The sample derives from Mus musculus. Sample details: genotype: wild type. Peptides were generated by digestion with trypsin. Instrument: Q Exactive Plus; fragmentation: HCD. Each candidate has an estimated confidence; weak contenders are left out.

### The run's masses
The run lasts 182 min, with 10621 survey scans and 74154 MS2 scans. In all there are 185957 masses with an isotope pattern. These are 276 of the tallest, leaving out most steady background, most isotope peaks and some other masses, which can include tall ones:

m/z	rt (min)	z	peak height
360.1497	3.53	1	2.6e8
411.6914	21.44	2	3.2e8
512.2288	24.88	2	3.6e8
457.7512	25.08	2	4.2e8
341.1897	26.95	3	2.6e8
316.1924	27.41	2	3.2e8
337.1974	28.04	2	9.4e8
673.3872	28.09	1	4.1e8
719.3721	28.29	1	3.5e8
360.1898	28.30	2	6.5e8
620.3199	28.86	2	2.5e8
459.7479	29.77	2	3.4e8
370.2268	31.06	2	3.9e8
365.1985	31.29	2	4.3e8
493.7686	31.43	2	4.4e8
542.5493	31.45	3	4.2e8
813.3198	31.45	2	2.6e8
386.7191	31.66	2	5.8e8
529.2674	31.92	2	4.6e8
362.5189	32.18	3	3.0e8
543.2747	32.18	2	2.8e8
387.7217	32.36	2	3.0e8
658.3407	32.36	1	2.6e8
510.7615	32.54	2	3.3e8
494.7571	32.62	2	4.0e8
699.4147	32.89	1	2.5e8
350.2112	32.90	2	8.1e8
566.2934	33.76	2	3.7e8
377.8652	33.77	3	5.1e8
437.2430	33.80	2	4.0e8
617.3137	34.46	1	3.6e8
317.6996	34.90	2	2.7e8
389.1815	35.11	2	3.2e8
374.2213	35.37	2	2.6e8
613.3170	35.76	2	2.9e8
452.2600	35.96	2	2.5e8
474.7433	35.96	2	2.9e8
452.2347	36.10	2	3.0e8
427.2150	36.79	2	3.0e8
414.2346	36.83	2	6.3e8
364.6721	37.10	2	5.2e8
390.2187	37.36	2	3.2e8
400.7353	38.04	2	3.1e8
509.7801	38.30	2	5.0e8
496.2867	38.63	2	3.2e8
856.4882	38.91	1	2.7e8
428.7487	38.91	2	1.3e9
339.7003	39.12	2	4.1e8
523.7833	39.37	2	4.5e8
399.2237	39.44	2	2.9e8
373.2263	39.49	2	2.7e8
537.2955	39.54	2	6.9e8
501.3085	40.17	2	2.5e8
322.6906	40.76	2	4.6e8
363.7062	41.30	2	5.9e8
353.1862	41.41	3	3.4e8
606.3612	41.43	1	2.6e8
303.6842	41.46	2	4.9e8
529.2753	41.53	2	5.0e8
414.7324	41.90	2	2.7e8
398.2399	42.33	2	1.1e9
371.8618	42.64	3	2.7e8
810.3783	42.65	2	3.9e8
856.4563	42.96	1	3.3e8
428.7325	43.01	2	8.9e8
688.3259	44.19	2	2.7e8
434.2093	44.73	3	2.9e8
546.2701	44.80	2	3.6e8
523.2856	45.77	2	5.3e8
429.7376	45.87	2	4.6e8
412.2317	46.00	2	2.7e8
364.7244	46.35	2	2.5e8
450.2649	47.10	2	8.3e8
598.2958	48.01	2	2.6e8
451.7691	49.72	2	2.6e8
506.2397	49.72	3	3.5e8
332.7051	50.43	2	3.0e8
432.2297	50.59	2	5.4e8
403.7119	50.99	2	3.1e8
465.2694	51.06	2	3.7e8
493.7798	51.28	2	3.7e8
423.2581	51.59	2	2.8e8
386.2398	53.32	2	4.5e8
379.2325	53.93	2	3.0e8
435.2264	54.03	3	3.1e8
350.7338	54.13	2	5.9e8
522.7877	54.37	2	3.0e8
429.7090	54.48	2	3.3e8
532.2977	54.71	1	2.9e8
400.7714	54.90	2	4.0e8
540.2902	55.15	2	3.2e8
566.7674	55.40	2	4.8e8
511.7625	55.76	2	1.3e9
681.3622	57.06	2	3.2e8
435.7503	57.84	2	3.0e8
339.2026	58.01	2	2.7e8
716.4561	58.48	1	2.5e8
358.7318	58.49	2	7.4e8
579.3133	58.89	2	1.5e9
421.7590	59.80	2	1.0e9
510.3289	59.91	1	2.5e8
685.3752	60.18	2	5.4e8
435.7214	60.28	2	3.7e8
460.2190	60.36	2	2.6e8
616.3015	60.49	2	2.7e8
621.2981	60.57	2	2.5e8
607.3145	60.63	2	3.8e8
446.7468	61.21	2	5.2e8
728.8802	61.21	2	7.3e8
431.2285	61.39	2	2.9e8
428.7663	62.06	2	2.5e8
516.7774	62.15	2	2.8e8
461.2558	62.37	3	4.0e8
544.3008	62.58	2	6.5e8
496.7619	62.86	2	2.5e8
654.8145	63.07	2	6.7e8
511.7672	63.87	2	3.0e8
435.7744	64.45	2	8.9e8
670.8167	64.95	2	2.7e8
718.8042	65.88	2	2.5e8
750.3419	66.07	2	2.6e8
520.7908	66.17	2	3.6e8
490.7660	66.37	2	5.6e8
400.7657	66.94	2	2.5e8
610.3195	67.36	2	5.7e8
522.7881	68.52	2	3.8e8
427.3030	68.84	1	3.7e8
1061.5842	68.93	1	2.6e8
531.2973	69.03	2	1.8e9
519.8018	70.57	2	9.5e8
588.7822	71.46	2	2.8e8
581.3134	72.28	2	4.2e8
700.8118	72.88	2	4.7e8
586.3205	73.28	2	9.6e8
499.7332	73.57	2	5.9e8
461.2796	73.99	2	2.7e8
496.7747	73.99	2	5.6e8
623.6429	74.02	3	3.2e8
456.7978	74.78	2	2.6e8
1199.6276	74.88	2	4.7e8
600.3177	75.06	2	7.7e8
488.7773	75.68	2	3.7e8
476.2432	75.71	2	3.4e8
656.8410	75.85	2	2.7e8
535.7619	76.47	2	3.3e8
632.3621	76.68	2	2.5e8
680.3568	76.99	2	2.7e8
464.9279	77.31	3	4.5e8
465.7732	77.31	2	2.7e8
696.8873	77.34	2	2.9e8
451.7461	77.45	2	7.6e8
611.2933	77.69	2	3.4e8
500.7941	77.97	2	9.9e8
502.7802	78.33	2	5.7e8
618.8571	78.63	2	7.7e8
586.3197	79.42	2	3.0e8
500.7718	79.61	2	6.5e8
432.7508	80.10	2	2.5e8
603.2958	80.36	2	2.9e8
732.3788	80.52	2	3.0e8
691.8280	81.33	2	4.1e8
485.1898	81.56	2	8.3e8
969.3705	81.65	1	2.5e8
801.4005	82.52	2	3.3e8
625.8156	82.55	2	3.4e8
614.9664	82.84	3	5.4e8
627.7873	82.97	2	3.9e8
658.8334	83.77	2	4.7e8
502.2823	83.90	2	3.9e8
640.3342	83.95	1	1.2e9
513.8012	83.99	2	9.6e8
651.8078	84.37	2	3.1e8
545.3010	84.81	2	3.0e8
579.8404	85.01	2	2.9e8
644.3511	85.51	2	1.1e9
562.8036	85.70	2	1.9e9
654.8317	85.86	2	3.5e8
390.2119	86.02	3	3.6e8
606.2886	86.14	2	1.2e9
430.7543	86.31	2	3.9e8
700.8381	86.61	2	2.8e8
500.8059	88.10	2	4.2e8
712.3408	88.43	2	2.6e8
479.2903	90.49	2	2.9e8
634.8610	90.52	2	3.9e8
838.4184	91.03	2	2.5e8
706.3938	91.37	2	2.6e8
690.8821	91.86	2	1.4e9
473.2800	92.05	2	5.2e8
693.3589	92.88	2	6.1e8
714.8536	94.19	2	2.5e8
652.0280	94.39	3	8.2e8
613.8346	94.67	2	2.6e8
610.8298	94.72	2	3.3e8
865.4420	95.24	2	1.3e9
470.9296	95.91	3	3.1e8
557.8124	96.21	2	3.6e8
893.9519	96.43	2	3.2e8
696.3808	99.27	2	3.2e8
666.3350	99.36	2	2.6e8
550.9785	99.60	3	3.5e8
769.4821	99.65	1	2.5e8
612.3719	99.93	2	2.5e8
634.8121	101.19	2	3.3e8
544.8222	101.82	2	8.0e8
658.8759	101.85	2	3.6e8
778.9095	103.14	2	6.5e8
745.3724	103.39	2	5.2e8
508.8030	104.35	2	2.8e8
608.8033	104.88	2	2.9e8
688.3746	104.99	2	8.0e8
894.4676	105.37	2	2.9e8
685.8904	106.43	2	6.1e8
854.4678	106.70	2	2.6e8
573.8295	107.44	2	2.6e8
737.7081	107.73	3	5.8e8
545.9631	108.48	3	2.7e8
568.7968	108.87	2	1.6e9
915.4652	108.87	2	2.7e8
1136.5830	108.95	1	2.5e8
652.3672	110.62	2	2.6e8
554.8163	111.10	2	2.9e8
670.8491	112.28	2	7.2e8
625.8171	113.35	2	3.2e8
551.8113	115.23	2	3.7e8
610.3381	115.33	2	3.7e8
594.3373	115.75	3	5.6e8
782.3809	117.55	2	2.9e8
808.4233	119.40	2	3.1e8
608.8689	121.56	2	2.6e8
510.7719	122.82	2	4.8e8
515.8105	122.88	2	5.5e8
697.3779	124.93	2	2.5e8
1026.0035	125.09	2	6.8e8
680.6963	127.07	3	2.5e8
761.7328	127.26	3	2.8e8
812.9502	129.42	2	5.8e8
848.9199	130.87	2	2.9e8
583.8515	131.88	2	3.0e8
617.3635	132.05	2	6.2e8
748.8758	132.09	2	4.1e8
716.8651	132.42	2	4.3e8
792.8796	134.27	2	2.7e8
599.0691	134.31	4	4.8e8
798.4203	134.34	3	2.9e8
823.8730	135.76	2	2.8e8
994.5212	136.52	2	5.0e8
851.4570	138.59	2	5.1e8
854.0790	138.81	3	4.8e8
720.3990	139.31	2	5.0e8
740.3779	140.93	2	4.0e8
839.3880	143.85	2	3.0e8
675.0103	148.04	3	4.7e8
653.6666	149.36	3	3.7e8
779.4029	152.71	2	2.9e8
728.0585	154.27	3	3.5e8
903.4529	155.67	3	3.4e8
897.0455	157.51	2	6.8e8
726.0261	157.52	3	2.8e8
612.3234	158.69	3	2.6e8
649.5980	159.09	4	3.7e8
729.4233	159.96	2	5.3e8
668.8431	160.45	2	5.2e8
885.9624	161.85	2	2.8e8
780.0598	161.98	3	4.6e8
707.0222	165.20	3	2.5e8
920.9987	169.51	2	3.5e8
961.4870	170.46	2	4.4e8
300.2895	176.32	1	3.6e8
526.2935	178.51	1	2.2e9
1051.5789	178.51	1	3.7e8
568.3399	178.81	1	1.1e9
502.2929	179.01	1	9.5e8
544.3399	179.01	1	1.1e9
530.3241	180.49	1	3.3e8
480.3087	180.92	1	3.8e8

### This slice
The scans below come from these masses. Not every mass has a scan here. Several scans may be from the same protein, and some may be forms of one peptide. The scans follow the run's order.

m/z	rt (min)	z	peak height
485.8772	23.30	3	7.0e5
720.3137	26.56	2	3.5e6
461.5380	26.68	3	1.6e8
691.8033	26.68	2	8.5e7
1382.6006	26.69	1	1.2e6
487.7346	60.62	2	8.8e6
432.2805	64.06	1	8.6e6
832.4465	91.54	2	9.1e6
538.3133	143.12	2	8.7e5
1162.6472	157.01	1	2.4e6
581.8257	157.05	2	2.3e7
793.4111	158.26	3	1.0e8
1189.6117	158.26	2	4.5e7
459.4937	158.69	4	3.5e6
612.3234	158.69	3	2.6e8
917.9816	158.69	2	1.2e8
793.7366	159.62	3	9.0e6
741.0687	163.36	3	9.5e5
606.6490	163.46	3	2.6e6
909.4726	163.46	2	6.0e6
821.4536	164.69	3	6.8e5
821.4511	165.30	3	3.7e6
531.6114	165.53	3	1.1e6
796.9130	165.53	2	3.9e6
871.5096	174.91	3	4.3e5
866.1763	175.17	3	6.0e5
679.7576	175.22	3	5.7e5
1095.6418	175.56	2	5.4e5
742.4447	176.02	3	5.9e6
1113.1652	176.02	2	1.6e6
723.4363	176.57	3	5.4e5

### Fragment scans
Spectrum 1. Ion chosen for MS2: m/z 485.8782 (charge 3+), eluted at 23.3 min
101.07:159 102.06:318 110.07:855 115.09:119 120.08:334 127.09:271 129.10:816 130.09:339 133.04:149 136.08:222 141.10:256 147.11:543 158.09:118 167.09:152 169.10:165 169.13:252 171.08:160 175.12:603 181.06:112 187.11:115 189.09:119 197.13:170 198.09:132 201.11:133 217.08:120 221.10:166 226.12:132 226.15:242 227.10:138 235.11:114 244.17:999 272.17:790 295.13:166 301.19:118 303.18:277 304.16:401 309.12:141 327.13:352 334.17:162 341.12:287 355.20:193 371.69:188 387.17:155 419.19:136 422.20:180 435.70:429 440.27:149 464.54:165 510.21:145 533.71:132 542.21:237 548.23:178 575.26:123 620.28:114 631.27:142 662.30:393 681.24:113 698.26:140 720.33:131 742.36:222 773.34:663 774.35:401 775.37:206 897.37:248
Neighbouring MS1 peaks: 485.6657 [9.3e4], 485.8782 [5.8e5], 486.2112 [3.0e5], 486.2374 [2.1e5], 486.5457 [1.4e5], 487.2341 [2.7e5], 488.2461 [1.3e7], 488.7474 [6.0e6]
Labelled peaks: 147.11 y1, 244.17 y2, 187.11 y3++, 575.26 y5, 662.30 y6, 681.24 b5, 341.12 b5++, 542.21 b9++, 129.10 y1-H2O, 130.09 y1-NH3, 226.15 y2-H2O, 355.20 y3-H2O, 464.54 p-CH4SO+++, 102.06 Imm-E, 110.07 Imm-H
Suggested sequence: [Carbamidomethyl]-M[Oxidation]HDSHLSSDEPK
Conf.: long shot, 25%
Runners-up: M[Oxidation]HDSH[Carbamidomethyl]LSSDEPK - long shot, 25%; M[Oxidation]H[Carbamidomethyl]DSHLSSDEPK - long shot, 20%
From: Excitatory amino acid transporter 2 (Slc1a2, P43006), if the peptide is right

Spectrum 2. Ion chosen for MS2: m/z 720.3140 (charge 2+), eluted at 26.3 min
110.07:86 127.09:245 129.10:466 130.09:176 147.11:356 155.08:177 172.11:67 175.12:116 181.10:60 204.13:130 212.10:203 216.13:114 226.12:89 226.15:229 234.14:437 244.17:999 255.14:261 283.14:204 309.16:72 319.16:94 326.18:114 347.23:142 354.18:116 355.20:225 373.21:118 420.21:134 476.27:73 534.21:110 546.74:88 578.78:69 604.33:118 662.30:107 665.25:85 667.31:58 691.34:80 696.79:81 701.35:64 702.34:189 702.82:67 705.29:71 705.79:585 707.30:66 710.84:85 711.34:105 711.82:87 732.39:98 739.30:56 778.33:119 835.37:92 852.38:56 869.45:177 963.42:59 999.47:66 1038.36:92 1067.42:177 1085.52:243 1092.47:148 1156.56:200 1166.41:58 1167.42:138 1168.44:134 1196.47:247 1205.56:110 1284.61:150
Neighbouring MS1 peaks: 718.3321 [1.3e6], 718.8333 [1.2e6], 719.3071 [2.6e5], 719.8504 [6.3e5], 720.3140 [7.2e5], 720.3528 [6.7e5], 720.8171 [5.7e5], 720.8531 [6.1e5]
Labelled peaks: 147.11 y1, 244.17 y2, 373.21 y3, 662.30 y6, 999.47 y9, 665.25 b5, 778.33 b6, 1067.42 b9, 534.21 b9++, 1196.47 b10, 129.10 y1-H2O, 130.09 y1-NH3, 226.15 y2-H2O, 355.20 y3-H2O, 110.07 Imm-H
Suggested sequence: [Carbamidomethyl]-MHDSHLSSDEPK
Conf.: toss-up, 45%
Runners-up: MH[Carbamidomethyl]DSHLSSDEPK - long shot, 25%
From: Excitatory amino acid transporter 2 (Slc1a2, P43006), if the peptide is right

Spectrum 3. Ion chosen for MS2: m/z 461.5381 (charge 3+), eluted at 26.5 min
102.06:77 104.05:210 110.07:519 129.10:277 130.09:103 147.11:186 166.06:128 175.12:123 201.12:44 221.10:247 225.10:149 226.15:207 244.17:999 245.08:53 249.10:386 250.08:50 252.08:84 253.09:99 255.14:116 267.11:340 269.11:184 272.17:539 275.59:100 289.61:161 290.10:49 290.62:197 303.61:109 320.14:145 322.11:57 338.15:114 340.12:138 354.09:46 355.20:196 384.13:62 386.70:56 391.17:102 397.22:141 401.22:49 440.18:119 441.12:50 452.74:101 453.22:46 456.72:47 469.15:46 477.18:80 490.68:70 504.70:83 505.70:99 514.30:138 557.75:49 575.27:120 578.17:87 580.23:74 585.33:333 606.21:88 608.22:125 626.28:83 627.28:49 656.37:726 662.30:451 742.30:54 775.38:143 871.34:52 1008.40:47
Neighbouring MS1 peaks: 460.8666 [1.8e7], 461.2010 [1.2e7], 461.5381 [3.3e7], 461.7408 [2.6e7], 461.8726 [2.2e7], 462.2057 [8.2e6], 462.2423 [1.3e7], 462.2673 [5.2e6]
Labelled peaks: 147.11 y1, 244.17 y2, 575.27 y5, 662.30 y6, 775.38 y7, 456.72 y8++, 557.75 y10++, 626.28 y11++, 269.11 b2, 384.13 b3, 608.22 b5, 505.70 b9++, 129.10 y1-H2O, 130.09 y1-NH3, 226.15 y2-H2O, 355.20 y3-H2O, 580.23 a5, 290.10 SSD internal, 322.11 HDS-H2O internal, 340.12 HDS internal, 477.18 HDSH internal, 102.06 Imm-E, 104.05 Imm-M, 110.07 Imm-H
Suggested sequence: MHDSHLSSDEPK
Conf.: near certain, 99%
From: Excitatory amino acid transporter 2 (Slc1a2, P43006)
Probably mixed in: EHAALEPR [z=2] - 175.12 y1, 267.11 b2, 272.17 y2, 338.15 b3, 401.22 y3, 514.30 y4, 585.33 y5, 656.37 y6

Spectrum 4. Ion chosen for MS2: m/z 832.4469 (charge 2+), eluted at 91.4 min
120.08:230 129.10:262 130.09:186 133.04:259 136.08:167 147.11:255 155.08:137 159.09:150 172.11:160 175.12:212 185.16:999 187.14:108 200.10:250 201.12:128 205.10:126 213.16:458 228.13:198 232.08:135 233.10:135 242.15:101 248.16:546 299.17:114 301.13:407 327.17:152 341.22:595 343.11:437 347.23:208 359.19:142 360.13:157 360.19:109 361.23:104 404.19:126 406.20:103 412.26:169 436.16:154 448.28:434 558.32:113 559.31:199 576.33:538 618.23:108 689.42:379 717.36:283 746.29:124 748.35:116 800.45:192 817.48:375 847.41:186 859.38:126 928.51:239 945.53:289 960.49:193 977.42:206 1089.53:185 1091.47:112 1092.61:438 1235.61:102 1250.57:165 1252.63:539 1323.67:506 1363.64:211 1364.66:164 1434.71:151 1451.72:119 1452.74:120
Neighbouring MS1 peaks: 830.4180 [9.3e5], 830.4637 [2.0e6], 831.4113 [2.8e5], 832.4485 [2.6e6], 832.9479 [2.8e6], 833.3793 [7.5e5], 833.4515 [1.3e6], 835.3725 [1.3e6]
Labelled peaks: 147.11 y1, 248.16 y2, 347.23 y3, 448.28 y4, 576.33 y5, 689.42 y6, 817.48 y7, 945.53 y8, 1092.61 y9, 1252.63 y10, 1323.67 y11, 1451.72 y12, 213.16 b2, 341.22 b3, 412.26 b4, 847.41 b7, 129.10 y1-H2O, 130.09 y1-NH3, 558.32 y5-H2O, 559.31 y5-NH3, 800.45 y7-NH3, 928.51 y8-NH3, 1235.61 y10-NH3, 1434.71 y12-NH3, 717.36 y12-H2O++, 185.16 a2, 172.11 QA-CO internal, 200.10 QA internal, 201.12 TV internal, 228.13 VQ internal, 232.08 AC[Carbamidomethyl] internal, 242.15 QI internal, 299.17 VQA internal, 360.13 QAC[Carbamidomethyl] internal, 404.19 FQQ internal, 436.16 C[Carbamidomethyl]FQ internal, 120.08 Imm-F, 133.04 Imm-C(cam)
Suggested sequence: LVQAC[Carbamidomethyl]FQQIQTVTK
Conf.: near certain, 99%
From: Excitatory amino acid transporter 2 (Slc1a2, P43006)

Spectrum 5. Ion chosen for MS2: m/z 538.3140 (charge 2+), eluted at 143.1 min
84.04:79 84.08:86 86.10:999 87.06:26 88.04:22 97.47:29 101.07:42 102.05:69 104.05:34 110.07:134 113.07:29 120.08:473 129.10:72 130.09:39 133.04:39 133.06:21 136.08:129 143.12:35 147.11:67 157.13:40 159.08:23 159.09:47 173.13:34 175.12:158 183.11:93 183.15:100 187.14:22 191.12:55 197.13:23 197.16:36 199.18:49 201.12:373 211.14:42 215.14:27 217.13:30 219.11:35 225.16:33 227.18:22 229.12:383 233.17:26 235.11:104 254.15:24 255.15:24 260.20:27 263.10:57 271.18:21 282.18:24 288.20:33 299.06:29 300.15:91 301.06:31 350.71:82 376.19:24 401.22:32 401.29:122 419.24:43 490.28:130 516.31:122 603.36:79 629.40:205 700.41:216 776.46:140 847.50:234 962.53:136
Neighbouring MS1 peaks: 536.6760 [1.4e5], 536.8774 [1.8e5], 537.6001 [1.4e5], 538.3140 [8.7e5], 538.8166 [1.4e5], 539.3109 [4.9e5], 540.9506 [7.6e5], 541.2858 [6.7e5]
Labelled peaks: 175.12 y1, 288.20 y2, 401.29 y3, 516.31 y4, 629.40 y5, 776.46 y6, 847.50 y7, 962.53 y8, 229.12 b2, 300.15 b3, 271.18 y2-NH3, 201.12 a2, 191.12 AF-CO internal, 199.18 LI-CO internal, 219.11 AF internal, 227.18 LI internal, 376.19 FLD internal, 86.10 Imm-L/I, 88.04 Imm-D, 120.08 Imm-F
Suggested sequence: LDAFLDLIR
Conf.: near certain, 99%
From: Excitatory amino acid transporter 2 (Slc1a2, P43006)

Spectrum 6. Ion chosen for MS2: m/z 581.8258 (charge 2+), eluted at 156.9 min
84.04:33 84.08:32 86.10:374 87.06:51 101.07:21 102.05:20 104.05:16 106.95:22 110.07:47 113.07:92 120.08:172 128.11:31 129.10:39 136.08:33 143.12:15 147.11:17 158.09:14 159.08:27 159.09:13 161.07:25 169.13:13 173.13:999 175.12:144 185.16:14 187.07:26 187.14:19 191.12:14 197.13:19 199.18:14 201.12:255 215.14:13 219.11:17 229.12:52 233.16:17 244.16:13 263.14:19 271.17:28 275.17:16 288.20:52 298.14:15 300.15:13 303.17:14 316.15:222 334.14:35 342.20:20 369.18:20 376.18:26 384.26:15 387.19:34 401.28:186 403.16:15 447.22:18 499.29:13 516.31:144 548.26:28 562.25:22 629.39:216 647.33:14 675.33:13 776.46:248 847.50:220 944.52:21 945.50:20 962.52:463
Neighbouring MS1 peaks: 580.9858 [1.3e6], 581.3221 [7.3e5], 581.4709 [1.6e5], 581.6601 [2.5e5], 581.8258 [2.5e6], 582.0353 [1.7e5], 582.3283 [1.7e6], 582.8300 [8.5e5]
Against scan 5, the neutral mass is about 87.02 Da heavier. Recurring here: scan 5's y1, y2, y3, y4, y5, y6, y7 and y8. Moved by the same mass: that scan's b2 to 316.15 (b3 here), b3 to 387.19 (b4 here).
Labelled peaks: 175.12 y1, 288.20 y2, 401.28 y3, 516.31 y4, 629.39 y5, 776.46 y6, 847.50 y7, 962.52 y8, 201.12 b2, 316.15 b3, 387.19 b4, 158.09 y1-NH3, 271.17 y2-NH3, 384.26 y3-NH3, 499.29 y4-NH3, 944.52 y8-H2O, 945.50 y8-NH3, 298.14 b3-H2O, 369.18 b4-H2O, 173.13 a2, 159.08 DA-CO internal, 187.07 DA internal, 191.12 AF-CO internal, 219.11 AF internal, 229.12 LD internal, 300.15 LDA internal, 334.14 DAF internal, 342.20 LDL internal, 376.18 FLD internal, 447.22 LDAF internal, 86.10 Imm-L/I, 120.08 Imm-F
Suggested sequence: SLDAFLDLIR
Conf.: near certain, 99%
From: Excitatory amino acid transporter 2 (Slc1a2, P43006)

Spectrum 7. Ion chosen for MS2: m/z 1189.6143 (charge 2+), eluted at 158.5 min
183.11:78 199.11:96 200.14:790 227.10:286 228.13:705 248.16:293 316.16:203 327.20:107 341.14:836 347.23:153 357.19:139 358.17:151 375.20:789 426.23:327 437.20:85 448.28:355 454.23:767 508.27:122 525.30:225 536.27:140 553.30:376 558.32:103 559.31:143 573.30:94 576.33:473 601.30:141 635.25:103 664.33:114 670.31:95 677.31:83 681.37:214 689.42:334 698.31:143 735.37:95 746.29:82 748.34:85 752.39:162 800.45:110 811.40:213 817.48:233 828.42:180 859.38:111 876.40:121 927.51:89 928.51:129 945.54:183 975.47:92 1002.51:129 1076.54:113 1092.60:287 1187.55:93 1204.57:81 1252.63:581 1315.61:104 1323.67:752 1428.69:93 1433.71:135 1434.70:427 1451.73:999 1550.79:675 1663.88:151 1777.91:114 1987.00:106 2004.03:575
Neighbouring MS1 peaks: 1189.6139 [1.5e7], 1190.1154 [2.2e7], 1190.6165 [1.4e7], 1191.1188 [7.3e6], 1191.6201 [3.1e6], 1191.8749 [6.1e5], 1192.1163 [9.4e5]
Against scan 4, the neutral mass is about 714.33 Da heavier. Recurring here: scan 4's y5, y6, y7, y8, y9, y10, y11 and y12.
Labelled peaks: 248.16 y2, 347.23 y3, 448.28 y4, 576.33 y5, 689.42 y6, 817.48 y7, 945.54 y8, 1092.60 y9, 1252.63 y10, 1323.67 y11, 1451.73 y12, 1550.79 y13, 1663.88 y14, 2004.03 y17, 1002.51 y17++, 228.13 b2, 375.20 b3, 601.30 b5, 828.42 b7, 558.32 y5-H2O, 559.31 y5-NH3, 800.45 y7-NH3, 928.51 y8-NH3, 1434.70 y12-NH3, 1987.00 y17-NH3, 357.19 b3-H2O, 358.17 b3-NH3, 698.31 b6-NH3, 811.40 b7-NH3, 200.14 a2, 573.30 a5, 199.11 PE-CO internal, 227.10 PE internal, 327.20 NLV internal, 341.14 PEN internal, 454.23 PENL internal, 553.30 PENLV internal
Suggested sequence: NLFPENLVQAC[Carbamidomethyl]FQQIQTVTK
Conf.: near certain, 99%
From: Excitatory amino acid transporter 2 (Slc1a2, P43006)

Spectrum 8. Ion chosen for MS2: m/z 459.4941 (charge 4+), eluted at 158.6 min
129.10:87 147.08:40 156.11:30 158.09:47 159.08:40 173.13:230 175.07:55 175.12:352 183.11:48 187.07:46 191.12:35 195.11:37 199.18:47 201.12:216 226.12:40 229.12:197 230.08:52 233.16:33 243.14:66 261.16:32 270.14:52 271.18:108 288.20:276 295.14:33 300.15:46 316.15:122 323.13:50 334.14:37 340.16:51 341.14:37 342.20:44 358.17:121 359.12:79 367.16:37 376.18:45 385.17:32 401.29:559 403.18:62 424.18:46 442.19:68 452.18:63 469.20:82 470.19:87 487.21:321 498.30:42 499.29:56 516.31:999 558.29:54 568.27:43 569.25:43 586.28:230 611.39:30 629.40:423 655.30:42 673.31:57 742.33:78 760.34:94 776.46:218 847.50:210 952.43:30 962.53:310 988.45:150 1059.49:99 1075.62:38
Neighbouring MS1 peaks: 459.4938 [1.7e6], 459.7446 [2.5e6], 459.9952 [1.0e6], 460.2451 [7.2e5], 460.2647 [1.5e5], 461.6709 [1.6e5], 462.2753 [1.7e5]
Relative to scan 6, this peptide measures about 672.31 Da heavier. The peaks in common include that scan's y1, y2, y3, y4, y5, y6, y7 and y8. Moved by the same mass: that scan's b3 to 988.45 (b9 here), b4 to 1059.49 (b10 here).
Labelled peaks: 175.12 y1, 288.20 y2, 401.29 y3, 516.31 y4, 629.40 y5, 776.46 y6, 847.50 y7, 962.53 y8, 1075.62 y9, 243.14 b2, 358.17 b3, 487.21 b4, 586.28 b5, 673.31 b6, 760.34 b7, 988.45 b9, 1059.49 b10, 158.09 y1-NH3, 271.18 y2-NH3, 498.30 y4-H2O, 499.29 y4-NH3, 611.39 y5-H2O, 226.12 b2-NH3, 340.16 b3-H2O, 341.14 b3-NH3, 469.20 b4-H2O, 470.19 b4-NH3, 568.27 b5-H2O, 569.25 b5-NH3, 655.30 b6-H2O, 742.33 b7-H2O, 558.29 a5, 147.08 SS-CO internal, 159.08 DA-CO internal, 173.13 SL-CO internal, 175.07 SS internal, 183.11 SL-H2O internal, 187.07 DA internal, 201.12 SL internal, 229.12 EV internal, 230.08 ND internal, 233.16 FL-CO internal, 261.16 FL internal, 300.15 LDA internal, 316.15 EVS internal, 334.14 DAF internal, 342.20 LDL internal, 359.12 NDE internal, 376.18 FLD internal, 403.18 EVSS internal
Suggested sequence: KNDEVSSLDAFLDLIR
Conf.: near certain, 99%
From: Excitatory amino acid transporter 2 (Slc1a2, P43006)

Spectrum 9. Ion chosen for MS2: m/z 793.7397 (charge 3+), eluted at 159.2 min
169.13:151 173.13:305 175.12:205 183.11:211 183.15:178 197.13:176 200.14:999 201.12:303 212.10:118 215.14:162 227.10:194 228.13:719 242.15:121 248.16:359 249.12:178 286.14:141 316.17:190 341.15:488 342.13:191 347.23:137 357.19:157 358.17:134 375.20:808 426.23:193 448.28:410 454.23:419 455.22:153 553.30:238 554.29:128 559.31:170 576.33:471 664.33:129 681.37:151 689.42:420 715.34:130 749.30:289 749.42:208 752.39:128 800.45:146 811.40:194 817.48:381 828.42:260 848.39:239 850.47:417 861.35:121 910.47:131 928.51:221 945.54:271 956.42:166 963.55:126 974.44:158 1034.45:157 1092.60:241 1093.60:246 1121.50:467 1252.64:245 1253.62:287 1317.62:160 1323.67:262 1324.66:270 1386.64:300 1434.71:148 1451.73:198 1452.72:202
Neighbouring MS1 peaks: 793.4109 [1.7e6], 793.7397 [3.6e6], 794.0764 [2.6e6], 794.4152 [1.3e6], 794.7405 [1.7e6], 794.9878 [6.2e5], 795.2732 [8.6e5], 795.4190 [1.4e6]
Labelled peaks: 248.16 y2, 347.23 y3, 448.28 y4, 576.33 y5, 689.42 y6, 817.48 y7, 945.54 y8, 1092.60 y9, 1252.64 y10, 1323.67 y11, 1451.73 y12, 228.13 b2, 375.20 b3, 715.34 b6, 828.42 b7, 559.31 y5-NH3, 800.45 y7-NH3, 928.51 y8-NH3, 1434.71 y12-NH3, 357.19 b3-H2O, 358.17 b3-NH3, 811.40 b7-NH3, 910.47 b8-NH3, 200.14 a2, 173.13 TV-CO internal, 183.11 TV-H2O internal, 201.12 TV internal, 227.10 PE internal, 242.15 QI internal, 341.15 PEN internal, 454.23 PENL internal, 553.30 PENLV internal, 1093.60 y9 13C, 1324.66 y11 13C
Suggested sequence: NLFPENLVQAC[Carbamidomethyl]FQQIQTVTK as its M+1 isotope
Conf.: toss-up, 45%
Runners-up: NLFPENLVQ[Deamidated]AC[Carbamidomethyl]FQQIQTVTK - toss-up, 45%
From: Excitatory amino acid transporter 2 (Slc1a2, P43006)

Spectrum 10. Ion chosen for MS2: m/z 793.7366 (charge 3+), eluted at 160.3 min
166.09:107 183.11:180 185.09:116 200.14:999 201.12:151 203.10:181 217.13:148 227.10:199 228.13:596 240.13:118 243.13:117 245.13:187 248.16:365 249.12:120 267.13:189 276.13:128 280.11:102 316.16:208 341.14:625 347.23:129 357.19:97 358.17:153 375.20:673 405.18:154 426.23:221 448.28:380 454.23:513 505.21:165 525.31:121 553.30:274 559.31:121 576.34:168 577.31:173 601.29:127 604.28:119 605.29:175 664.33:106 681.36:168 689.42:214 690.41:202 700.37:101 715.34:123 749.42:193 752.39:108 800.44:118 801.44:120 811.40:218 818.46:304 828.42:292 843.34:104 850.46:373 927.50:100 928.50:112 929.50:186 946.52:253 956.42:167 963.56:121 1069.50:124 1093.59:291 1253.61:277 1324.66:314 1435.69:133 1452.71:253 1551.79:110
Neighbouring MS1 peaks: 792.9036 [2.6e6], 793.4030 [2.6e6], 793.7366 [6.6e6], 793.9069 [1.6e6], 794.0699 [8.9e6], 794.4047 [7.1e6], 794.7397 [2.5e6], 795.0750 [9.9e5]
Compared with scan 7, this peptide measures about 0.97 Da heavier. Recurring here: scan 7's b3, b5, b7, y2, y3, y4, y5 and y6. Shifted by that mass: scan 7's y7 to 818.46, y8 to 946.52, y9 to 1093.59, y10 to 1253.61, y11 to 1324.66.
Labelled peaks: 248.16 y2, 347.23 y3, 448.28 y4, 576.34 y5, 689.42 y6, 818.46 y7, 946.52 y8, 1093.59 y9, 1253.61 y10, 1324.66 y11, 1452.71 y12, 1551.79 y13, 228.13 b2, 375.20 b3, 601.29 b5, 715.34 b6, 828.42 b7, 927.50 b8, 559.31 y5-NH3, 801.44 y7-NH3, 928.50 y8-H2O, 929.50 y8-NH3, 1435.69 y12-NH3, 358.17 b3-NH3, 811.40 b7-NH3, 200.14 a2, 183.11 TV-H2O internal, 201.12 TV internal, 217.13 FP-CO internal, 227.10 PE internal, 243.13 Q[Deamidated]I internal, 245.13 FP internal, 276.13 FQ internal, 341.14 PEN internal, 405.18 FQQ[Deamidated] internal, 454.23 PENL internal, 553.30 PENLV internal
Suggested sequence: NLFPENLVQAC[Carbamidomethyl]FQQ[Deamidated]IQTVTK
Conf.: likely, 75%
Runners-up: NLFPENLVQAC[Carbamidomethyl]FQQIQ[Deamidated]TVTK - long shot, 20%
From: Excitatory amino acid transporter 2 (Slc1a2, P43006)

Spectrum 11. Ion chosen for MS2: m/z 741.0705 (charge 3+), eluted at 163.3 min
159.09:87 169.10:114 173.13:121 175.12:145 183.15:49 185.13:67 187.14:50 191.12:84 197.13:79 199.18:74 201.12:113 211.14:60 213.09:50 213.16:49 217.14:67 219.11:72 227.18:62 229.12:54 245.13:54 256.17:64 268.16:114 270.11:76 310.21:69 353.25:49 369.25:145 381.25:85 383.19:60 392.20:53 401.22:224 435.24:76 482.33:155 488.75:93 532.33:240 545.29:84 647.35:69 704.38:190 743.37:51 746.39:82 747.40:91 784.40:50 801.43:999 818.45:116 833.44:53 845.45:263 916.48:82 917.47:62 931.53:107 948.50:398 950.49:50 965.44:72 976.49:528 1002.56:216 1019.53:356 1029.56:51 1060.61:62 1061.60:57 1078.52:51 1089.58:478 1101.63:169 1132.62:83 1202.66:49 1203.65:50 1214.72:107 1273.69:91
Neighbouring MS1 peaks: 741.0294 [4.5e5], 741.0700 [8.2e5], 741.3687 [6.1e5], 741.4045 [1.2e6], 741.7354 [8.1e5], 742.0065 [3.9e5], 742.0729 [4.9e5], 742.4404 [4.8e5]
Labelled peaks: 175.12 y1, 532.33 y4, 647.35 y5, 704.38 y6, 801.43 y7, 401.22 y7++, 948.50 y8, 1019.53 y9, 1132.62 y10, 435.24 b4, 746.39 b7, 845.45 b8, 976.49 b9, 488.75 b9++, 1089.58 b10, 545.29 b10++, 1202.66 b11, 1273.69 b12, 784.40 y7-NH3, 183.15 PI-CO internal, 185.13 IA internal, 191.12 AF-CO internal, 199.18 LI-CO internal, 201.12 DI-CO internal, 211.14 PI internal, 213.09 PD internal, 217.14 ML-CO internal, 219.11 AF internal, 227.18 LI internal, 229.12 DI internal, 245.13 ML internal, 270.11 PGD internal, 383.19 PGDI internal
Suggested sequence: SPIHPDVVMLIAFPGDILMR
Conf.: near certain, 99%
From: Excitatory amino acid transporter 2 (Slc1a2, P43006)

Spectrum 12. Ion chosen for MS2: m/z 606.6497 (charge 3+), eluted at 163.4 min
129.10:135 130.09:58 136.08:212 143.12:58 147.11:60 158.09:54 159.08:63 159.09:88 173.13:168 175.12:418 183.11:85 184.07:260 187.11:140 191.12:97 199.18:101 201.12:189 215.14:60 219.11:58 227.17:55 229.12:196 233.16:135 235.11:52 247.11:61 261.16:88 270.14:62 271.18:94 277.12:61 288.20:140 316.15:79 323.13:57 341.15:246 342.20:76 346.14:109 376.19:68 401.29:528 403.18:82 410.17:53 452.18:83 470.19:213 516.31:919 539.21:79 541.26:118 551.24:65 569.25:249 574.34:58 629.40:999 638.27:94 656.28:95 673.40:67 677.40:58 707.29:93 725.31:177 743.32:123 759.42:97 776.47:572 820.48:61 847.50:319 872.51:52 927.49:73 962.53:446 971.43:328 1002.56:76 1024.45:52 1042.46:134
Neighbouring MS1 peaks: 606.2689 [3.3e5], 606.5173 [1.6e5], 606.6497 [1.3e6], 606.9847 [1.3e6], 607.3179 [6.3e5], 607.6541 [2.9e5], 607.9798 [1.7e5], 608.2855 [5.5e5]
Compared with scan 8, this peptide measures about 17.02 Da lighter. Shared peaks include that scan's y1, y2, y3, y4, y5, y6, y7 and y8. Moved by the same mass: that scan's b3 to 341.15, b4 to 470.19, b5 to 569.25, b6 to 656.28, b7 to 743.32.
Labelled peaks: 175.12 y1, 288.20 y2, 401.29 y3, 516.31 y4, 629.40 y5, 776.47 y6, 847.50 y7, 962.53 y8, 341.15 b3, 470.19 b4, 569.25 b5, 656.28 b6, 743.32 b7, 971.43 b9, 1042.46 b10, 158.09 y1-NH3, 271.18 y2-NH3, 323.13 b3-H2O, 452.18 b4-H2O, 638.27 b6-H2O, 725.31 b7-H2O, 1024.45 b10-H2O, 541.26 a5, 173.13 SL-CO internal, 183.11 SL-H2O internal, 187.11 VS internal, 191.12 AF-CO internal, 199.18 LI-CO internal, 201.12 SL internal, 219.11 AF internal, 227.17 LI internal, 229.12 EV internal, 233.16 FL-CO internal, 261.16 FL internal, 316.15 EVS internal, 342.20 LDL internal, 376.19 FLD internal, 403.18 EVSS internal
Suggested sequence: KN[Ammonia-loss]DEVSSLDAFLDLIR
Conf.: likely, 70%
From: Excitatory amino acid transporter 2 (Slc1a2, P43006), if the peptide is right

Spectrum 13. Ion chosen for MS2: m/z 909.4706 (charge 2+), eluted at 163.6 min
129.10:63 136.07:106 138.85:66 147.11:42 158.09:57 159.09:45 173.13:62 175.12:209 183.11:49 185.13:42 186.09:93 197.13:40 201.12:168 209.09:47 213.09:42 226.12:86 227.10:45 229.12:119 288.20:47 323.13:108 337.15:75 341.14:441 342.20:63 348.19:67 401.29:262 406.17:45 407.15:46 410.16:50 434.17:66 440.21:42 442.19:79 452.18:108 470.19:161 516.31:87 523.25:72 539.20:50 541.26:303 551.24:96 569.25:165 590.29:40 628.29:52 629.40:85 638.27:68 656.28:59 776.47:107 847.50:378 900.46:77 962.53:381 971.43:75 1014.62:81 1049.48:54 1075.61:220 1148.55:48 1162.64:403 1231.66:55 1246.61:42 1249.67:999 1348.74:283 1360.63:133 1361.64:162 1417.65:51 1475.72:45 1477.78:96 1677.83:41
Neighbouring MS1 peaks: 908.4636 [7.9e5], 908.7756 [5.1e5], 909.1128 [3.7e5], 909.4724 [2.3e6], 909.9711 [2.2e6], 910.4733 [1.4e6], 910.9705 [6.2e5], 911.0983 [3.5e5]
Relative to scan 8, the neutral mass is about 17.02 Da lighter. Shared peaks include that scan's y2, y3, y4, y5, y6, y7, y8 and y9. Moved by the same mass: that scan's b2 to 226.12, b3 to 341.14, b4 to 470.19, b5 to 569.25, b6 to 656.28.
Labelled peaks: 175.12 y1, 288.20 y2, 401.29 y3, 516.31 y4, 629.40 y5, 776.47 y6, 847.50 y7, 962.53 y8, 1075.61 y9, 1162.64 y10, 1249.67 y11, 1348.74 y12, 1477.78 y13, 226.12 b2, 341.14 b3, 470.19 b4, 569.25 b5, 656.28 b6, 971.43 b9, 1417.65 b13, 158.09 y1-NH3, 1231.66 y11-H2O, 209.09 b2-NH3, 323.13 b3-H2O, 452.18 b4-H2O, 551.24 b5-H2O, 638.27 b6-H2O, 442.19 a4, 541.26 a5, 900.46 p-H2O++, 173.13 SL-CO internal, 183.11 SL-H2O internal, 201.12 SL internal, 229.12 EV internal, 342.20 LDL internal
Suggested sequence: KN[Ammonia-loss]DEVSSLDAFLDLIR
Conf.: likely, 70%
From: Excitatory amino acid transporter 2 (Slc1a2, P43006), if the peptide is right

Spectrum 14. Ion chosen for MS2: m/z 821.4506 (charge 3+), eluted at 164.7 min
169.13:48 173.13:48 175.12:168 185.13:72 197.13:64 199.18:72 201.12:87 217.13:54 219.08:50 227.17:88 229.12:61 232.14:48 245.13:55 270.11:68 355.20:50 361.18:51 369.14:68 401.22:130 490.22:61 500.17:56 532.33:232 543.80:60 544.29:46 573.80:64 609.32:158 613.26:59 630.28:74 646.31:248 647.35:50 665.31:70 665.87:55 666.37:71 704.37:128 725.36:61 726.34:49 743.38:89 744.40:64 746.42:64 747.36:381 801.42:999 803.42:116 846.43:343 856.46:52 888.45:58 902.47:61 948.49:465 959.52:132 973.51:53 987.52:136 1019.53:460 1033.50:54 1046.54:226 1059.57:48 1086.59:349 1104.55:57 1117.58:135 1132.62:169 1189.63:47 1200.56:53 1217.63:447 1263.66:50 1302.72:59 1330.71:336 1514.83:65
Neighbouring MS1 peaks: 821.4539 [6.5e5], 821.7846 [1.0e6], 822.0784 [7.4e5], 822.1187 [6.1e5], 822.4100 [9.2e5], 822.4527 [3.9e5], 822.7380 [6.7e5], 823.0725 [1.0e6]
Relative to scan 11, this peptide measures about 241.14 Da heavier. Shared peaks include that scan's y4, y5, y6, y7, y7++, y8, y9 and y10. Moved by the same mass, divided by the ion's charge: that scan's b7 to 987.52 (b9 here), b8 to 1086.59 (b10 here), b9 to 1217.63 (b11 here), b9++ to 609.32 (b11++ here), b10 to 1330.71 (b12 here).
Labelled peaks: 175.12 y1, 532.33 y4, 647.35 y5, 704.37 y6, 801.42 y7, 401.22 y7++, 948.49 y8, 1019.53 y9, 1132.62 y10, 185.13 b2, 888.45 b8, 987.52 b9, 1086.59 b10, 543.80 b10++, 1217.63 b11, 609.32 b11++, 1330.71 b12, 1514.83 b14, 1189.63 a11, 1302.72 a12, 199.18 LI-CO internal, 201.12 DI-CO internal, 217.13 ML-CO internal, 227.17 LI internal, 229.12 DI internal, 245.13 ML internal, 270.11 PGD internal
Suggested sequence: LASPIH[Carbamidomethyl]PDVVMLIAFPGDILMR
Conf.: toss-up, 60%
Runners-up: LASPIHPD[Carbamidomethyl]VVMLIAFPGDILMR - long shot, 5%
From: Excitatory amino acid transporter 2 (Slc1a2, P43006), if the peptide is right

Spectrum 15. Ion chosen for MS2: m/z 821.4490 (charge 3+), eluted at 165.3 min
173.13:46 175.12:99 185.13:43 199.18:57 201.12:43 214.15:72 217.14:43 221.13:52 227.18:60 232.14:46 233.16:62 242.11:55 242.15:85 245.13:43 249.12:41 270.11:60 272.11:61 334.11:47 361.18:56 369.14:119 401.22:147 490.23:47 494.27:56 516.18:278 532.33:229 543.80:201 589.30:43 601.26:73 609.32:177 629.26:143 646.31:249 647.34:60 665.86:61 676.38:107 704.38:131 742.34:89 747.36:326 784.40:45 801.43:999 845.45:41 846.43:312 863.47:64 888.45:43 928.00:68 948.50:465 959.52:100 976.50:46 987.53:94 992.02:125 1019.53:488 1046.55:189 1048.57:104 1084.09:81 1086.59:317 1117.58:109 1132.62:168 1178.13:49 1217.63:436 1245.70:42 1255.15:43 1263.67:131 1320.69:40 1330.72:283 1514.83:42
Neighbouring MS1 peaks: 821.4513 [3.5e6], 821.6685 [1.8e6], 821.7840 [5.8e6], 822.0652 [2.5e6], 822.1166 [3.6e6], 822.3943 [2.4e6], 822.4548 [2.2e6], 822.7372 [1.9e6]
Compared with scan 11, the neutral mass is about 241.14 Da heavier. The peaks in common include that scan's y1, y4, y6, y7, y7++, y8, y9 and y10. Moved by the same mass, divided by the ion's charge: that scan's b4 to 676.38 (b6 here), b7 to 987.53 (b9 here), b8 to 1086.59 (b10 here), b9 to 1217.63 (b11 here), b9++ to 609.32 (b11++ here).
Labelled peaks: 175.12 y1, 532.33 y4, 704.38 y6, 801.43 y7, 401.22 y7++, 948.50 y8, 1019.53 y9, 1132.62 y10, 1245.70 y11, 845.45 y15++, 185.13 b2, 676.38 b6, 888.45 b8, 987.53 b9, 494.27 b9++, 1086.59 b10, 543.80 b10++, 1217.63 b11, 609.32 b11++, 1330.72 b12, 665.86 b12++, 1514.83 b14, 784.40 y7-NH3, 199.18 LI-CO internal, 217.14 ML-CO internal, 227.18 LI internal, 245.13 ML internal, 270.11 PGD internal
Suggested sequence: LASPIH[Carbamidomethyl]PDVVMLIAFPGDILMR
Conf.: toss-up, 55%
Runners-up: [Carbamidomethyl]-LASPIHPDVVMLIAFPGDILMR - long shot, 10%
From: Excitatory amino acid transporter 2 (Slc1a2, P43006), if the peptide is right

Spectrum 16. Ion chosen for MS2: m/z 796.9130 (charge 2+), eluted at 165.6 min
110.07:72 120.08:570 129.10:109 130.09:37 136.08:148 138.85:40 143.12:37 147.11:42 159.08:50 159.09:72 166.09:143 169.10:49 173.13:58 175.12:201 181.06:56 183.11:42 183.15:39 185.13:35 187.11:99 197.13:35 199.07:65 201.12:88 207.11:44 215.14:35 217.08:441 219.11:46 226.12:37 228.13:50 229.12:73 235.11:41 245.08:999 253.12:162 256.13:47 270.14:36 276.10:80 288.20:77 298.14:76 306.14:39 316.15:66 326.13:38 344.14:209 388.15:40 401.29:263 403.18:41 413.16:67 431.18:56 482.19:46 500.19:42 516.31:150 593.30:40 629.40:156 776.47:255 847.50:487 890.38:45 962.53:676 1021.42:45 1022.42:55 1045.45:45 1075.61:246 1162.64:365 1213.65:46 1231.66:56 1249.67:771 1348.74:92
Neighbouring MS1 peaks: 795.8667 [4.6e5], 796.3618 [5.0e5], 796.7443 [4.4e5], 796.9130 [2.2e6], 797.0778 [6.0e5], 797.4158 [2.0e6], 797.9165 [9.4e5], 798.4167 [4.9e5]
Against scan 8, this peptide measures about 242.14 Da lighter. Recurring here: that scan's y2, y3, y4, y5, y6, y7, y8 and y9. Shifted by that mass: scan 8's b4 to 245.08 (b2 here), b5 to 344.14 (b3 here), b6 to 431.18 (b4 here).
Labelled peaks: 175.12 y1, 288.20 y2, 401.29 y3, 516.31 y4, 629.40 y5, 776.47 y6, 847.50 y7, 962.53 y8, 1075.61 y9, 1162.64 y10, 1249.67 y11, 1348.74 y12, 245.08 b2, 344.14 b3, 431.18 b4, 1231.66 y11-H2O, 326.13 b3-H2O, 413.16 b4-H2O, 500.19 b5-H2O, 217.08 a2, 316.15 a3, 403.18 a4, 169.10 VS-H2O internal, 173.13 SL-CO internal, 183.11 SL-H2O internal, 187.11 VS internal, 201.12 SL internal, 219.11 AF internal, 229.12 EV internal, 120.08 Imm-F
Suggested sequence: DEVSSLDAFLDLIR
Conf.: near certain, 99%
From: Excitatory amino acid transporter 2 (Slc1a2, P43006)

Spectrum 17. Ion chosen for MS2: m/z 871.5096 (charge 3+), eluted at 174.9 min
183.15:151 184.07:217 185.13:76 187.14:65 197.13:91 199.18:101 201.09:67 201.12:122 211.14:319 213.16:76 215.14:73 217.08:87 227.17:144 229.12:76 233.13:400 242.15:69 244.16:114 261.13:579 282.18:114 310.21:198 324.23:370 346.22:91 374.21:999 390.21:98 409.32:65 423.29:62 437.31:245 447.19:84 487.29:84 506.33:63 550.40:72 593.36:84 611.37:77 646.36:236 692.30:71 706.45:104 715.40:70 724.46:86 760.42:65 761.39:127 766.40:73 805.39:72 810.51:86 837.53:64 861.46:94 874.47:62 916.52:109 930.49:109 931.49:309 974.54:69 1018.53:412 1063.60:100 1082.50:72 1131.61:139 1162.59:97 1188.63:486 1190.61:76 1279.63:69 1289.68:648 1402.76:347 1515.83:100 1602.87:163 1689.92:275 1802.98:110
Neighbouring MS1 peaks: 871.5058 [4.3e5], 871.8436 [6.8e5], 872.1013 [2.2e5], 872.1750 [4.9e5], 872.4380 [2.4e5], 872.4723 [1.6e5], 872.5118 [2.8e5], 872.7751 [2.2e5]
Labelled peaks: 390.21 y4, 646.36 y6, 761.39 y7, 874.47 y8, 931.49 y9, 1018.53 y10, 1131.61 y11, 1188.63 y12, 1289.68 y13, 1402.76 y14, 1515.83 y15, 1602.87 y16, 1689.92 y17, 1802.98 y18, 1063.60 y21++, 261.13 b2, 374.21 b3, 487.29 b4, 810.51 b7, 197.13 b2-CH4SO, 310.21 b3-CH4SO, 423.29 b4-CH4SO, 233.13 a2, 346.22 a3, 183.15 LP-CO internal, 187.14 IT-CO internal, 199.18 LI-CO internal, 201.12 IS internal, 211.14 LP internal, 215.14 IT internal, 227.17 LI internal, 229.12 LD internal, 324.23 ILP internal, 437.31 LILP internal
Suggested sequence: M[Oxidation]LILPLIISSLITGLSGLDAK[Carbamidomethyl]ASGR
Conf.: likely, 75%
From: Excitatory amino acid transporter 2 (Slc1a2, P43006), if the peptide is right

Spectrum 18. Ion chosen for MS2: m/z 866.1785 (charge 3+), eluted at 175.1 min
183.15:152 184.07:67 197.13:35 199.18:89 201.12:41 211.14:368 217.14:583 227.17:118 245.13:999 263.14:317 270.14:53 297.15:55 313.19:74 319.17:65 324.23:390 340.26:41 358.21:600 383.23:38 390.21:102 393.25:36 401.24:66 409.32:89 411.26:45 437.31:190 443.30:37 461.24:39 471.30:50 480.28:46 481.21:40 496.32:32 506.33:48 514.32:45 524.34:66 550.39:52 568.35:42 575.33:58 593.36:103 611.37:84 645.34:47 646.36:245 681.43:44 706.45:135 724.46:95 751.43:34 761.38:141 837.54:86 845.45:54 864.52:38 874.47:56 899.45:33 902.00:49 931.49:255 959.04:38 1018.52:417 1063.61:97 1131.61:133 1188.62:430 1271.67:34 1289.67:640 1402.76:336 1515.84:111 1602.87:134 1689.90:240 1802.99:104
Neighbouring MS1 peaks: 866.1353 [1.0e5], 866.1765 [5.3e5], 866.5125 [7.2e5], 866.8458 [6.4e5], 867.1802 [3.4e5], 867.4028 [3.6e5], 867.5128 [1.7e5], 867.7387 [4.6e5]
Labelled peaks: 319.17 y3, 390.21 y4, 575.33 y5, 646.36 y6, 761.38 y7, 874.47 y8, 931.49 y9, 1018.52 y10, 1131.61 y11, 1188.62 y12, 1289.67 y13, 645.34 y13++, 1402.76 y14, 1515.84 y15, 1602.87 y16, 1689.90 y17, 845.45 y17++, 1802.99 y18, 902.00 y18++, 1063.61 y21++, 245.13 b2, 358.21 b3, 471.30 b4, 568.35 b5, 681.43 b6, 217.14 a2, 443.30 a4, 183.15 LP-CO internal, 199.18 LI-CO internal, 201.12 IS internal, 211.14 LP internal, 227.17 LI internal, 324.23 ILP internal, 340.26 LIL internal, 401.24 IISS internal, 437.31 LILP internal, 524.34 PLIIS internal, 611.37 PLIISS internal
Suggested sequence: MLILPLIISSLITGLSGLDAK[Carbamidomethyl]ASGR
Conf.: very likely, 90%
From: Excitatory amino acid transporter 2 (Slc1a2, P43006)

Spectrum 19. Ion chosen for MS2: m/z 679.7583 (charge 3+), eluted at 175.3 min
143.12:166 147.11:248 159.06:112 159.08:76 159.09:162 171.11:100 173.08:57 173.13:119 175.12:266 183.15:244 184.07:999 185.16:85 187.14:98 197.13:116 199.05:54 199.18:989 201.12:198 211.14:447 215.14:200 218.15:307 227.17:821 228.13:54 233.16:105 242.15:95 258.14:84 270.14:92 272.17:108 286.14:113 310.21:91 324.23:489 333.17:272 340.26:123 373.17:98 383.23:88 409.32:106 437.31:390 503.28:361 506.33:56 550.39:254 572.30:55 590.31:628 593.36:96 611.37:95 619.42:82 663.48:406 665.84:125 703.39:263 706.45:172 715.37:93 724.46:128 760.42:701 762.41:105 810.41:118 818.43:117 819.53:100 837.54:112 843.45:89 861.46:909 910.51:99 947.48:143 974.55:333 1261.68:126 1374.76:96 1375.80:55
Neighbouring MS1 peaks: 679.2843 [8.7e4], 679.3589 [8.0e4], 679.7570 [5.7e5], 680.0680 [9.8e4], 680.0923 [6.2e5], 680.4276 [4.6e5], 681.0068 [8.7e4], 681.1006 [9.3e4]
Labelled peaks: 147.11 y1, 218.15 y2, 333.17 y3, 503.28 y5, 590.31 y6, 703.39 y7, 760.42 y8, 861.46 y9, 974.55 y10, 1261.68 y13, 227.17 b2, 340.26 b3, 437.31 b4, 550.39 b5, 663.48 b6, 201.12 y2-NH3, 572.30 y6-H2O, 843.45 y9-H2O, 199.18 a2, 409.32 a4, 143.12 GL-CO internal, 159.08 TG internal, 171.11 GL internal, 183.15 LP-CO internal, 187.14 IT-CO internal, 197.13 IT-H2O internal, 211.14 LP internal, 215.14 IT internal, 258.14 GLS internal, 286.14 GLD internal, 324.23 ILP internal, 373.17 SGLD internal, 611.37 PLIISS internal
Suggested sequence: LILPLIISSLITGLSGLDAK
Conf.: near certain, 99%
From: Excitatory amino acid transporter 2 (Slc1a2, P43006)

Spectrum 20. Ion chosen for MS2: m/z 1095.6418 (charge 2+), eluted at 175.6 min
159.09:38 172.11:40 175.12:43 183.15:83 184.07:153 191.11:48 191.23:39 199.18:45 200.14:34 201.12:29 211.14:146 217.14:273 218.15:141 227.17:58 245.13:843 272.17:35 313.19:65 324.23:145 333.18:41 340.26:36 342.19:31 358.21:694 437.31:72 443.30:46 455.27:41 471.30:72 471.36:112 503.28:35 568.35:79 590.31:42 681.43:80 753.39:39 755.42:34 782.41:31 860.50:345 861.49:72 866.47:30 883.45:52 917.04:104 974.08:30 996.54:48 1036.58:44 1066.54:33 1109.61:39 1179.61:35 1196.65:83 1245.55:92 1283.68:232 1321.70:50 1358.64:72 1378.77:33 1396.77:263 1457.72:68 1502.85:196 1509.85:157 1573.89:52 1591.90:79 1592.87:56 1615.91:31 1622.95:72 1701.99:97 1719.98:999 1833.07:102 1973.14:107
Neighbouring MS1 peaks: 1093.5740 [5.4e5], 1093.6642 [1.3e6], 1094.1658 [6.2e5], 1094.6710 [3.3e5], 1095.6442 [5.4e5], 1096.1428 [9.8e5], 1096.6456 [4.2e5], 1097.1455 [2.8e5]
Labelled peaks: none made
Suggested sequence: none found

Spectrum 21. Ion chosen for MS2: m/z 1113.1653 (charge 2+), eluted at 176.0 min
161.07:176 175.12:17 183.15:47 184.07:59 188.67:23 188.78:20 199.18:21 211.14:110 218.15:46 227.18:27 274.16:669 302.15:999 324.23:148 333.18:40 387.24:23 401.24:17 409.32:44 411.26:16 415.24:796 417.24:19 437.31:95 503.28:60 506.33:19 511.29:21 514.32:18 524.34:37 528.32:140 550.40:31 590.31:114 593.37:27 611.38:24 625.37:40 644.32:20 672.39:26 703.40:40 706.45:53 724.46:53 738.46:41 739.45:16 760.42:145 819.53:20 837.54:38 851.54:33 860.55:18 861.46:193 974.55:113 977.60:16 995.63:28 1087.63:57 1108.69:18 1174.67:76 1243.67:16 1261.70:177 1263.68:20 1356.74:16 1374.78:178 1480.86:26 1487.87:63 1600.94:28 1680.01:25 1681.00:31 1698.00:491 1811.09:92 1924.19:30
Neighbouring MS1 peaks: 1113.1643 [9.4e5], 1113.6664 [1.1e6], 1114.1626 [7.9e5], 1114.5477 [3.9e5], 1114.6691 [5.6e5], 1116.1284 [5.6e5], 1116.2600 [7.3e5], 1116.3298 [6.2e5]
Relative to scan 19, this peptide measures about 188.06 Da heavier. Recurring here: scan 19's y3, y5, y6, y7, y8, y9, y10 and y13. Shifted by that mass: scan 19's b2 to 415.24 (b3 here), b3 to 528.32 (b4 here), b4 to 625.37 (b5 here), b5 to 738.46 (b6 here), b6 to 851.54 (b7 here).
Labelled peaks: 218.15 y2, 333.18 y3, 503.28 y5, 590.31 y6, 703.40 y7, 760.42 y8, 861.46 y9, 974.55 y10, 1087.63 y11, 1174.67 y12, 1261.70 y13, 1374.78 y14, 1487.87 y15, 1600.94 y16, 1698.00 y17, 1811.09 y18, 302.15 b2, 415.24 b3, 528.32 b4, 625.37 b5, 738.46 b6, 851.54 b7, 161.07 a1, 274.16 a2, 387.24 a3, 183.15 LP-CO internal, 199.18 LI-CO internal, 211.14 LP internal, 227.18 LI internal, 324.23 ILP internal, 401.24 IISS internal, 437.31 LILP internal, 524.34 PLIIS internal, 611.38 PLIISS internal
Suggested sequence: [Carbamidomethyl]-MLILPLIISSLITGLSGLDAK
Conf.: likely, 70%
From: Excitatory amino acid transporter 2 (Slc1a2, P43006), if the peptide is right

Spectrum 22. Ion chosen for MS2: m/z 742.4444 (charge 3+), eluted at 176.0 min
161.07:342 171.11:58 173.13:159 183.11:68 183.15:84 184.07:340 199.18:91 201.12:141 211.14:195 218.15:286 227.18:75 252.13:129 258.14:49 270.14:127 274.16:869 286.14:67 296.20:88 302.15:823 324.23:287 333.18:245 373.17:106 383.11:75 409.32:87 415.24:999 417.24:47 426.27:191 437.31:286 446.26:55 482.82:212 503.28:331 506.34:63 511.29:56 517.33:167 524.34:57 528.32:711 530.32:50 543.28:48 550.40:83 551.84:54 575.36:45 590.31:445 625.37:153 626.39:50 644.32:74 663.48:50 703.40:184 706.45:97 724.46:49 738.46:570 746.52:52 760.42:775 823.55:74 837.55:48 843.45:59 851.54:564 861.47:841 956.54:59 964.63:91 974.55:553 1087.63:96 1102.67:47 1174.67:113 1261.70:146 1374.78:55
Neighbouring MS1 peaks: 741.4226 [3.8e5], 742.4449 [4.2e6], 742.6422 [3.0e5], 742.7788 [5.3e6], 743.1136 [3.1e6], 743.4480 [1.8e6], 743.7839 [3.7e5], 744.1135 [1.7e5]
Compared with scan 19, this peptide measures about 188.06 Da heavier. The peaks in common include that scan's y3, y5, y6, y7, y8, y9, y10 and y13. Moved by the same mass: scan 19's b2 to 415.24 (b3 here), b3 to 528.32 (b4 here), b4 to 625.37 (b5 here), b5 to 738.46 (b6 here), b6 to 851.54 (b7 here).
Labelled peaks: 218.15 y2, 333.18 y3, 446.26 y4, 503.28 y5, 590.31 y6, 703.40 y7, 760.42 y8, 861.47 y9, 974.55 y10, 1087.63 y11, 1174.67 y12, 1261.70 y13, 1374.78 y14, 302.15 b2, 415.24 b3, 528.32 b4, 625.37 b5, 738.46 b6, 851.54 b7, 964.63 b8, 201.12 y2-NH3, 843.45 y9-H2O, 956.54 y10-H2O, 161.07 a1, 274.16 a2, 823.55 a7, 171.11 GL internal, 183.15 LP-CO internal, 199.18 LI-CO internal, 211.14 LP internal, 227.18 LI internal, 258.14 GLS internal, 286.14 GLD internal, 324.23 ILP internal, 373.17 SGLD internal, 437.31 LILP internal, 524.34 PLIIS internal
Suggested sequence: [Carbamidomethyl]-MLILPLIISSLITGLSGLDAK
Conf.: likely, 70%
Runners-up: M[Carbamidomethyl]LILPLIISSLITGLSGLDAK - long shot, 5%
From: Excitatory amino acid transporter 2 (Slc1a2, P43006), if the peptide is right

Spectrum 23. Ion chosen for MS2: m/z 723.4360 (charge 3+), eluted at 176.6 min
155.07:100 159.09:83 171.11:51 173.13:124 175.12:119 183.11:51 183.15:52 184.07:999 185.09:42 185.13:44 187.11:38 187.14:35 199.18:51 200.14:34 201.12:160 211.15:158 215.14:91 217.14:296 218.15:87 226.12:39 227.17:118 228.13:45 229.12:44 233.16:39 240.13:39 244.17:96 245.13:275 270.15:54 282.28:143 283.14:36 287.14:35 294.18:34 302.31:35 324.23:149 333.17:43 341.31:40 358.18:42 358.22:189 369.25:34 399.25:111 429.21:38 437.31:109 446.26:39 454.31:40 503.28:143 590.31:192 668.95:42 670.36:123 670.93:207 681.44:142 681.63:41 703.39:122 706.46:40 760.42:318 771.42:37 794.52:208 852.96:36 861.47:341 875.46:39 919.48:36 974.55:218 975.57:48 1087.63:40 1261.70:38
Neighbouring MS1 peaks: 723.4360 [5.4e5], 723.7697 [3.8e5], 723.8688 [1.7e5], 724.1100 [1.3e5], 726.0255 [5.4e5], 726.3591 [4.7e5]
Relative to scan 19, this peptide measures about 131.03 Da heavier. Recurring here: that scan's y3, y5, y6, y7, y8, y9, y10 and y13. Shifted by that mass: scan 19's b2 to 358.22 (b3 here), b5 to 681.44 (b6 here), b6 to 794.52 (b7 here).
Labelled peaks: 218.15 y2, 333.17 y3, 446.26 y4, 503.28 y5, 590.31 y6, 703.39 y7, 760.42 y8, 861.47 y9, 974.55 y10, 1087.63 y11, 1261.70 y13, 245.13 b2, 358.22 b3, 681.44 b6, 794.52 b7, 200.14 y2-H2O, 201.12 y2-NH3, 217.14 a2, 171.11 GL internal, 183.15 LP-CO internal, 187.14 IT-CO internal, 199.18 LI-CO internal, 211.15 LP internal, 215.14 IT internal, 227.17 LI internal, 229.12 LD internal, 324.23 ILP internal, 437.31 LILP internal
Suggested sequence: MLILPLIISSLITGLSGLDAK
Conf.: near certain, 99%
From: Excitatory amino acid transporter 2 (Slc1a2, P43006)

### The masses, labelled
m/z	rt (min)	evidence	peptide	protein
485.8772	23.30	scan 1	[Carbamidomethyl]-M[Oxidation]HDSHLSSDEPK (only a guess)	Slc1a2, if the peptide is right
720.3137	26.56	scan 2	[Carbamidomethyl]-MHDSHLSSDEPK (only a guess)	Slc1a2, if the peptide is right
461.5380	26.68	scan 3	MHDSHLSSDEPK	Slc1a2
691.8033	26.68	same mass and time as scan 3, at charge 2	MHDSHLSSDEPK	Slc1a2
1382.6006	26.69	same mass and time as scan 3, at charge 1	MHDSHLSSDEPK	Slc1a2
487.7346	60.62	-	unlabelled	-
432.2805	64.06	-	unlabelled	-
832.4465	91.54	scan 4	LVQAC[Carbamidomethyl]FQQIQTVTK	Slc1a2
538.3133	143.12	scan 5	LDAFLDLIR	Slc1a2
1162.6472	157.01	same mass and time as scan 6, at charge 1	SLDAFLDLIR	Slc1a2
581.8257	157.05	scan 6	SLDAFLDLIR	Slc1a2
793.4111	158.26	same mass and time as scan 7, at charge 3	NLFPENLVQAC[Carbamidomethyl]FQQIQTVTK	Slc1a2
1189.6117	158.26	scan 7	NLFPENLVQAC[Carbamidomethyl]FQQIQTVTK	Slc1a2
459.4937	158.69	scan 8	KNDEVSSLDAFLDLIR	Slc1a2
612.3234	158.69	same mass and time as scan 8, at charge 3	KNDEVSSLDAFLDLIR	Slc1a2
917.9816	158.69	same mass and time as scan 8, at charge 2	KNDEVSSLDAFLDLIR	Slc1a2
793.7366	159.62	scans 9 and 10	NLFPENLVQAC[Carbamidomethyl]FQQ[Deamidated]IQTVTK (site uncertain)	Slc1a2
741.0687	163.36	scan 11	SPIHPDVVMLIAFPGDILMR	Slc1a2
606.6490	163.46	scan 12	KN[Ammonia-loss]DEVSSLDAFLDLIR (uncertain)	Slc1a2, if the peptide is right
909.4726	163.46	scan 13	KN[Ammonia-loss]DEVSSLDAFLDLIR (uncertain)	Slc1a2, if the peptide is right
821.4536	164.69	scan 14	LASPIH[Carbamidomethyl]PDVVMLIAFPGDILMR (uncertain)	Slc1a2, if the peptide is right
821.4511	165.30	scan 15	LASPIH[Carbamidomethyl]PDVVMLIAFPGDILMR (uncertain)	Slc1a2, if the peptide is right
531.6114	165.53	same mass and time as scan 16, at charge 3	DEVSSLDAFLDLIR	Slc1a2
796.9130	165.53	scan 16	DEVSSLDAFLDLIR	Slc1a2
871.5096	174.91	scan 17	M[Oxidation]LILPLIISSLITGLSGLDAK[Carbamidomethyl]ASGR (uncertain)	Slc1a2, if the peptide is right
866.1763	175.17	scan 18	MLILPLIISSLITGLSGLDAK[Carbamidomethyl]ASGR	Slc1a2
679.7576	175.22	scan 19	LILPLIISSLITGLSGLDAK	Slc1a2
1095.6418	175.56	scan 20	unlabelled	-
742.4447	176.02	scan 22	[Carbamidomethyl]-MLILPLIISSLITGLSGLDAK (uncertain)	Slc1a2, if the peptide is right
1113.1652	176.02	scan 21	[Carbamidomethyl]-MLILPLIISSLITGLSGLDAK (uncertain)	Slc1a2, if the peptide is right
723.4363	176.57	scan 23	MLILPLIISSLITGLSGLDAK	Slc1a2

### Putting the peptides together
- Scans 3, 4, 5, 6, 7, 8, 9, 10, 11, 16, 18, 19 and 23: 11 peptides of Excitatory amino acid transporter 2 (Slc1a2, P43006). These scans cover residues 18-29, 68-87, 91-115 and 158-193 of its 572 residues. Scans 1, 2, 12, 13, 14, 15, 17, 21 and 22 may belong here too.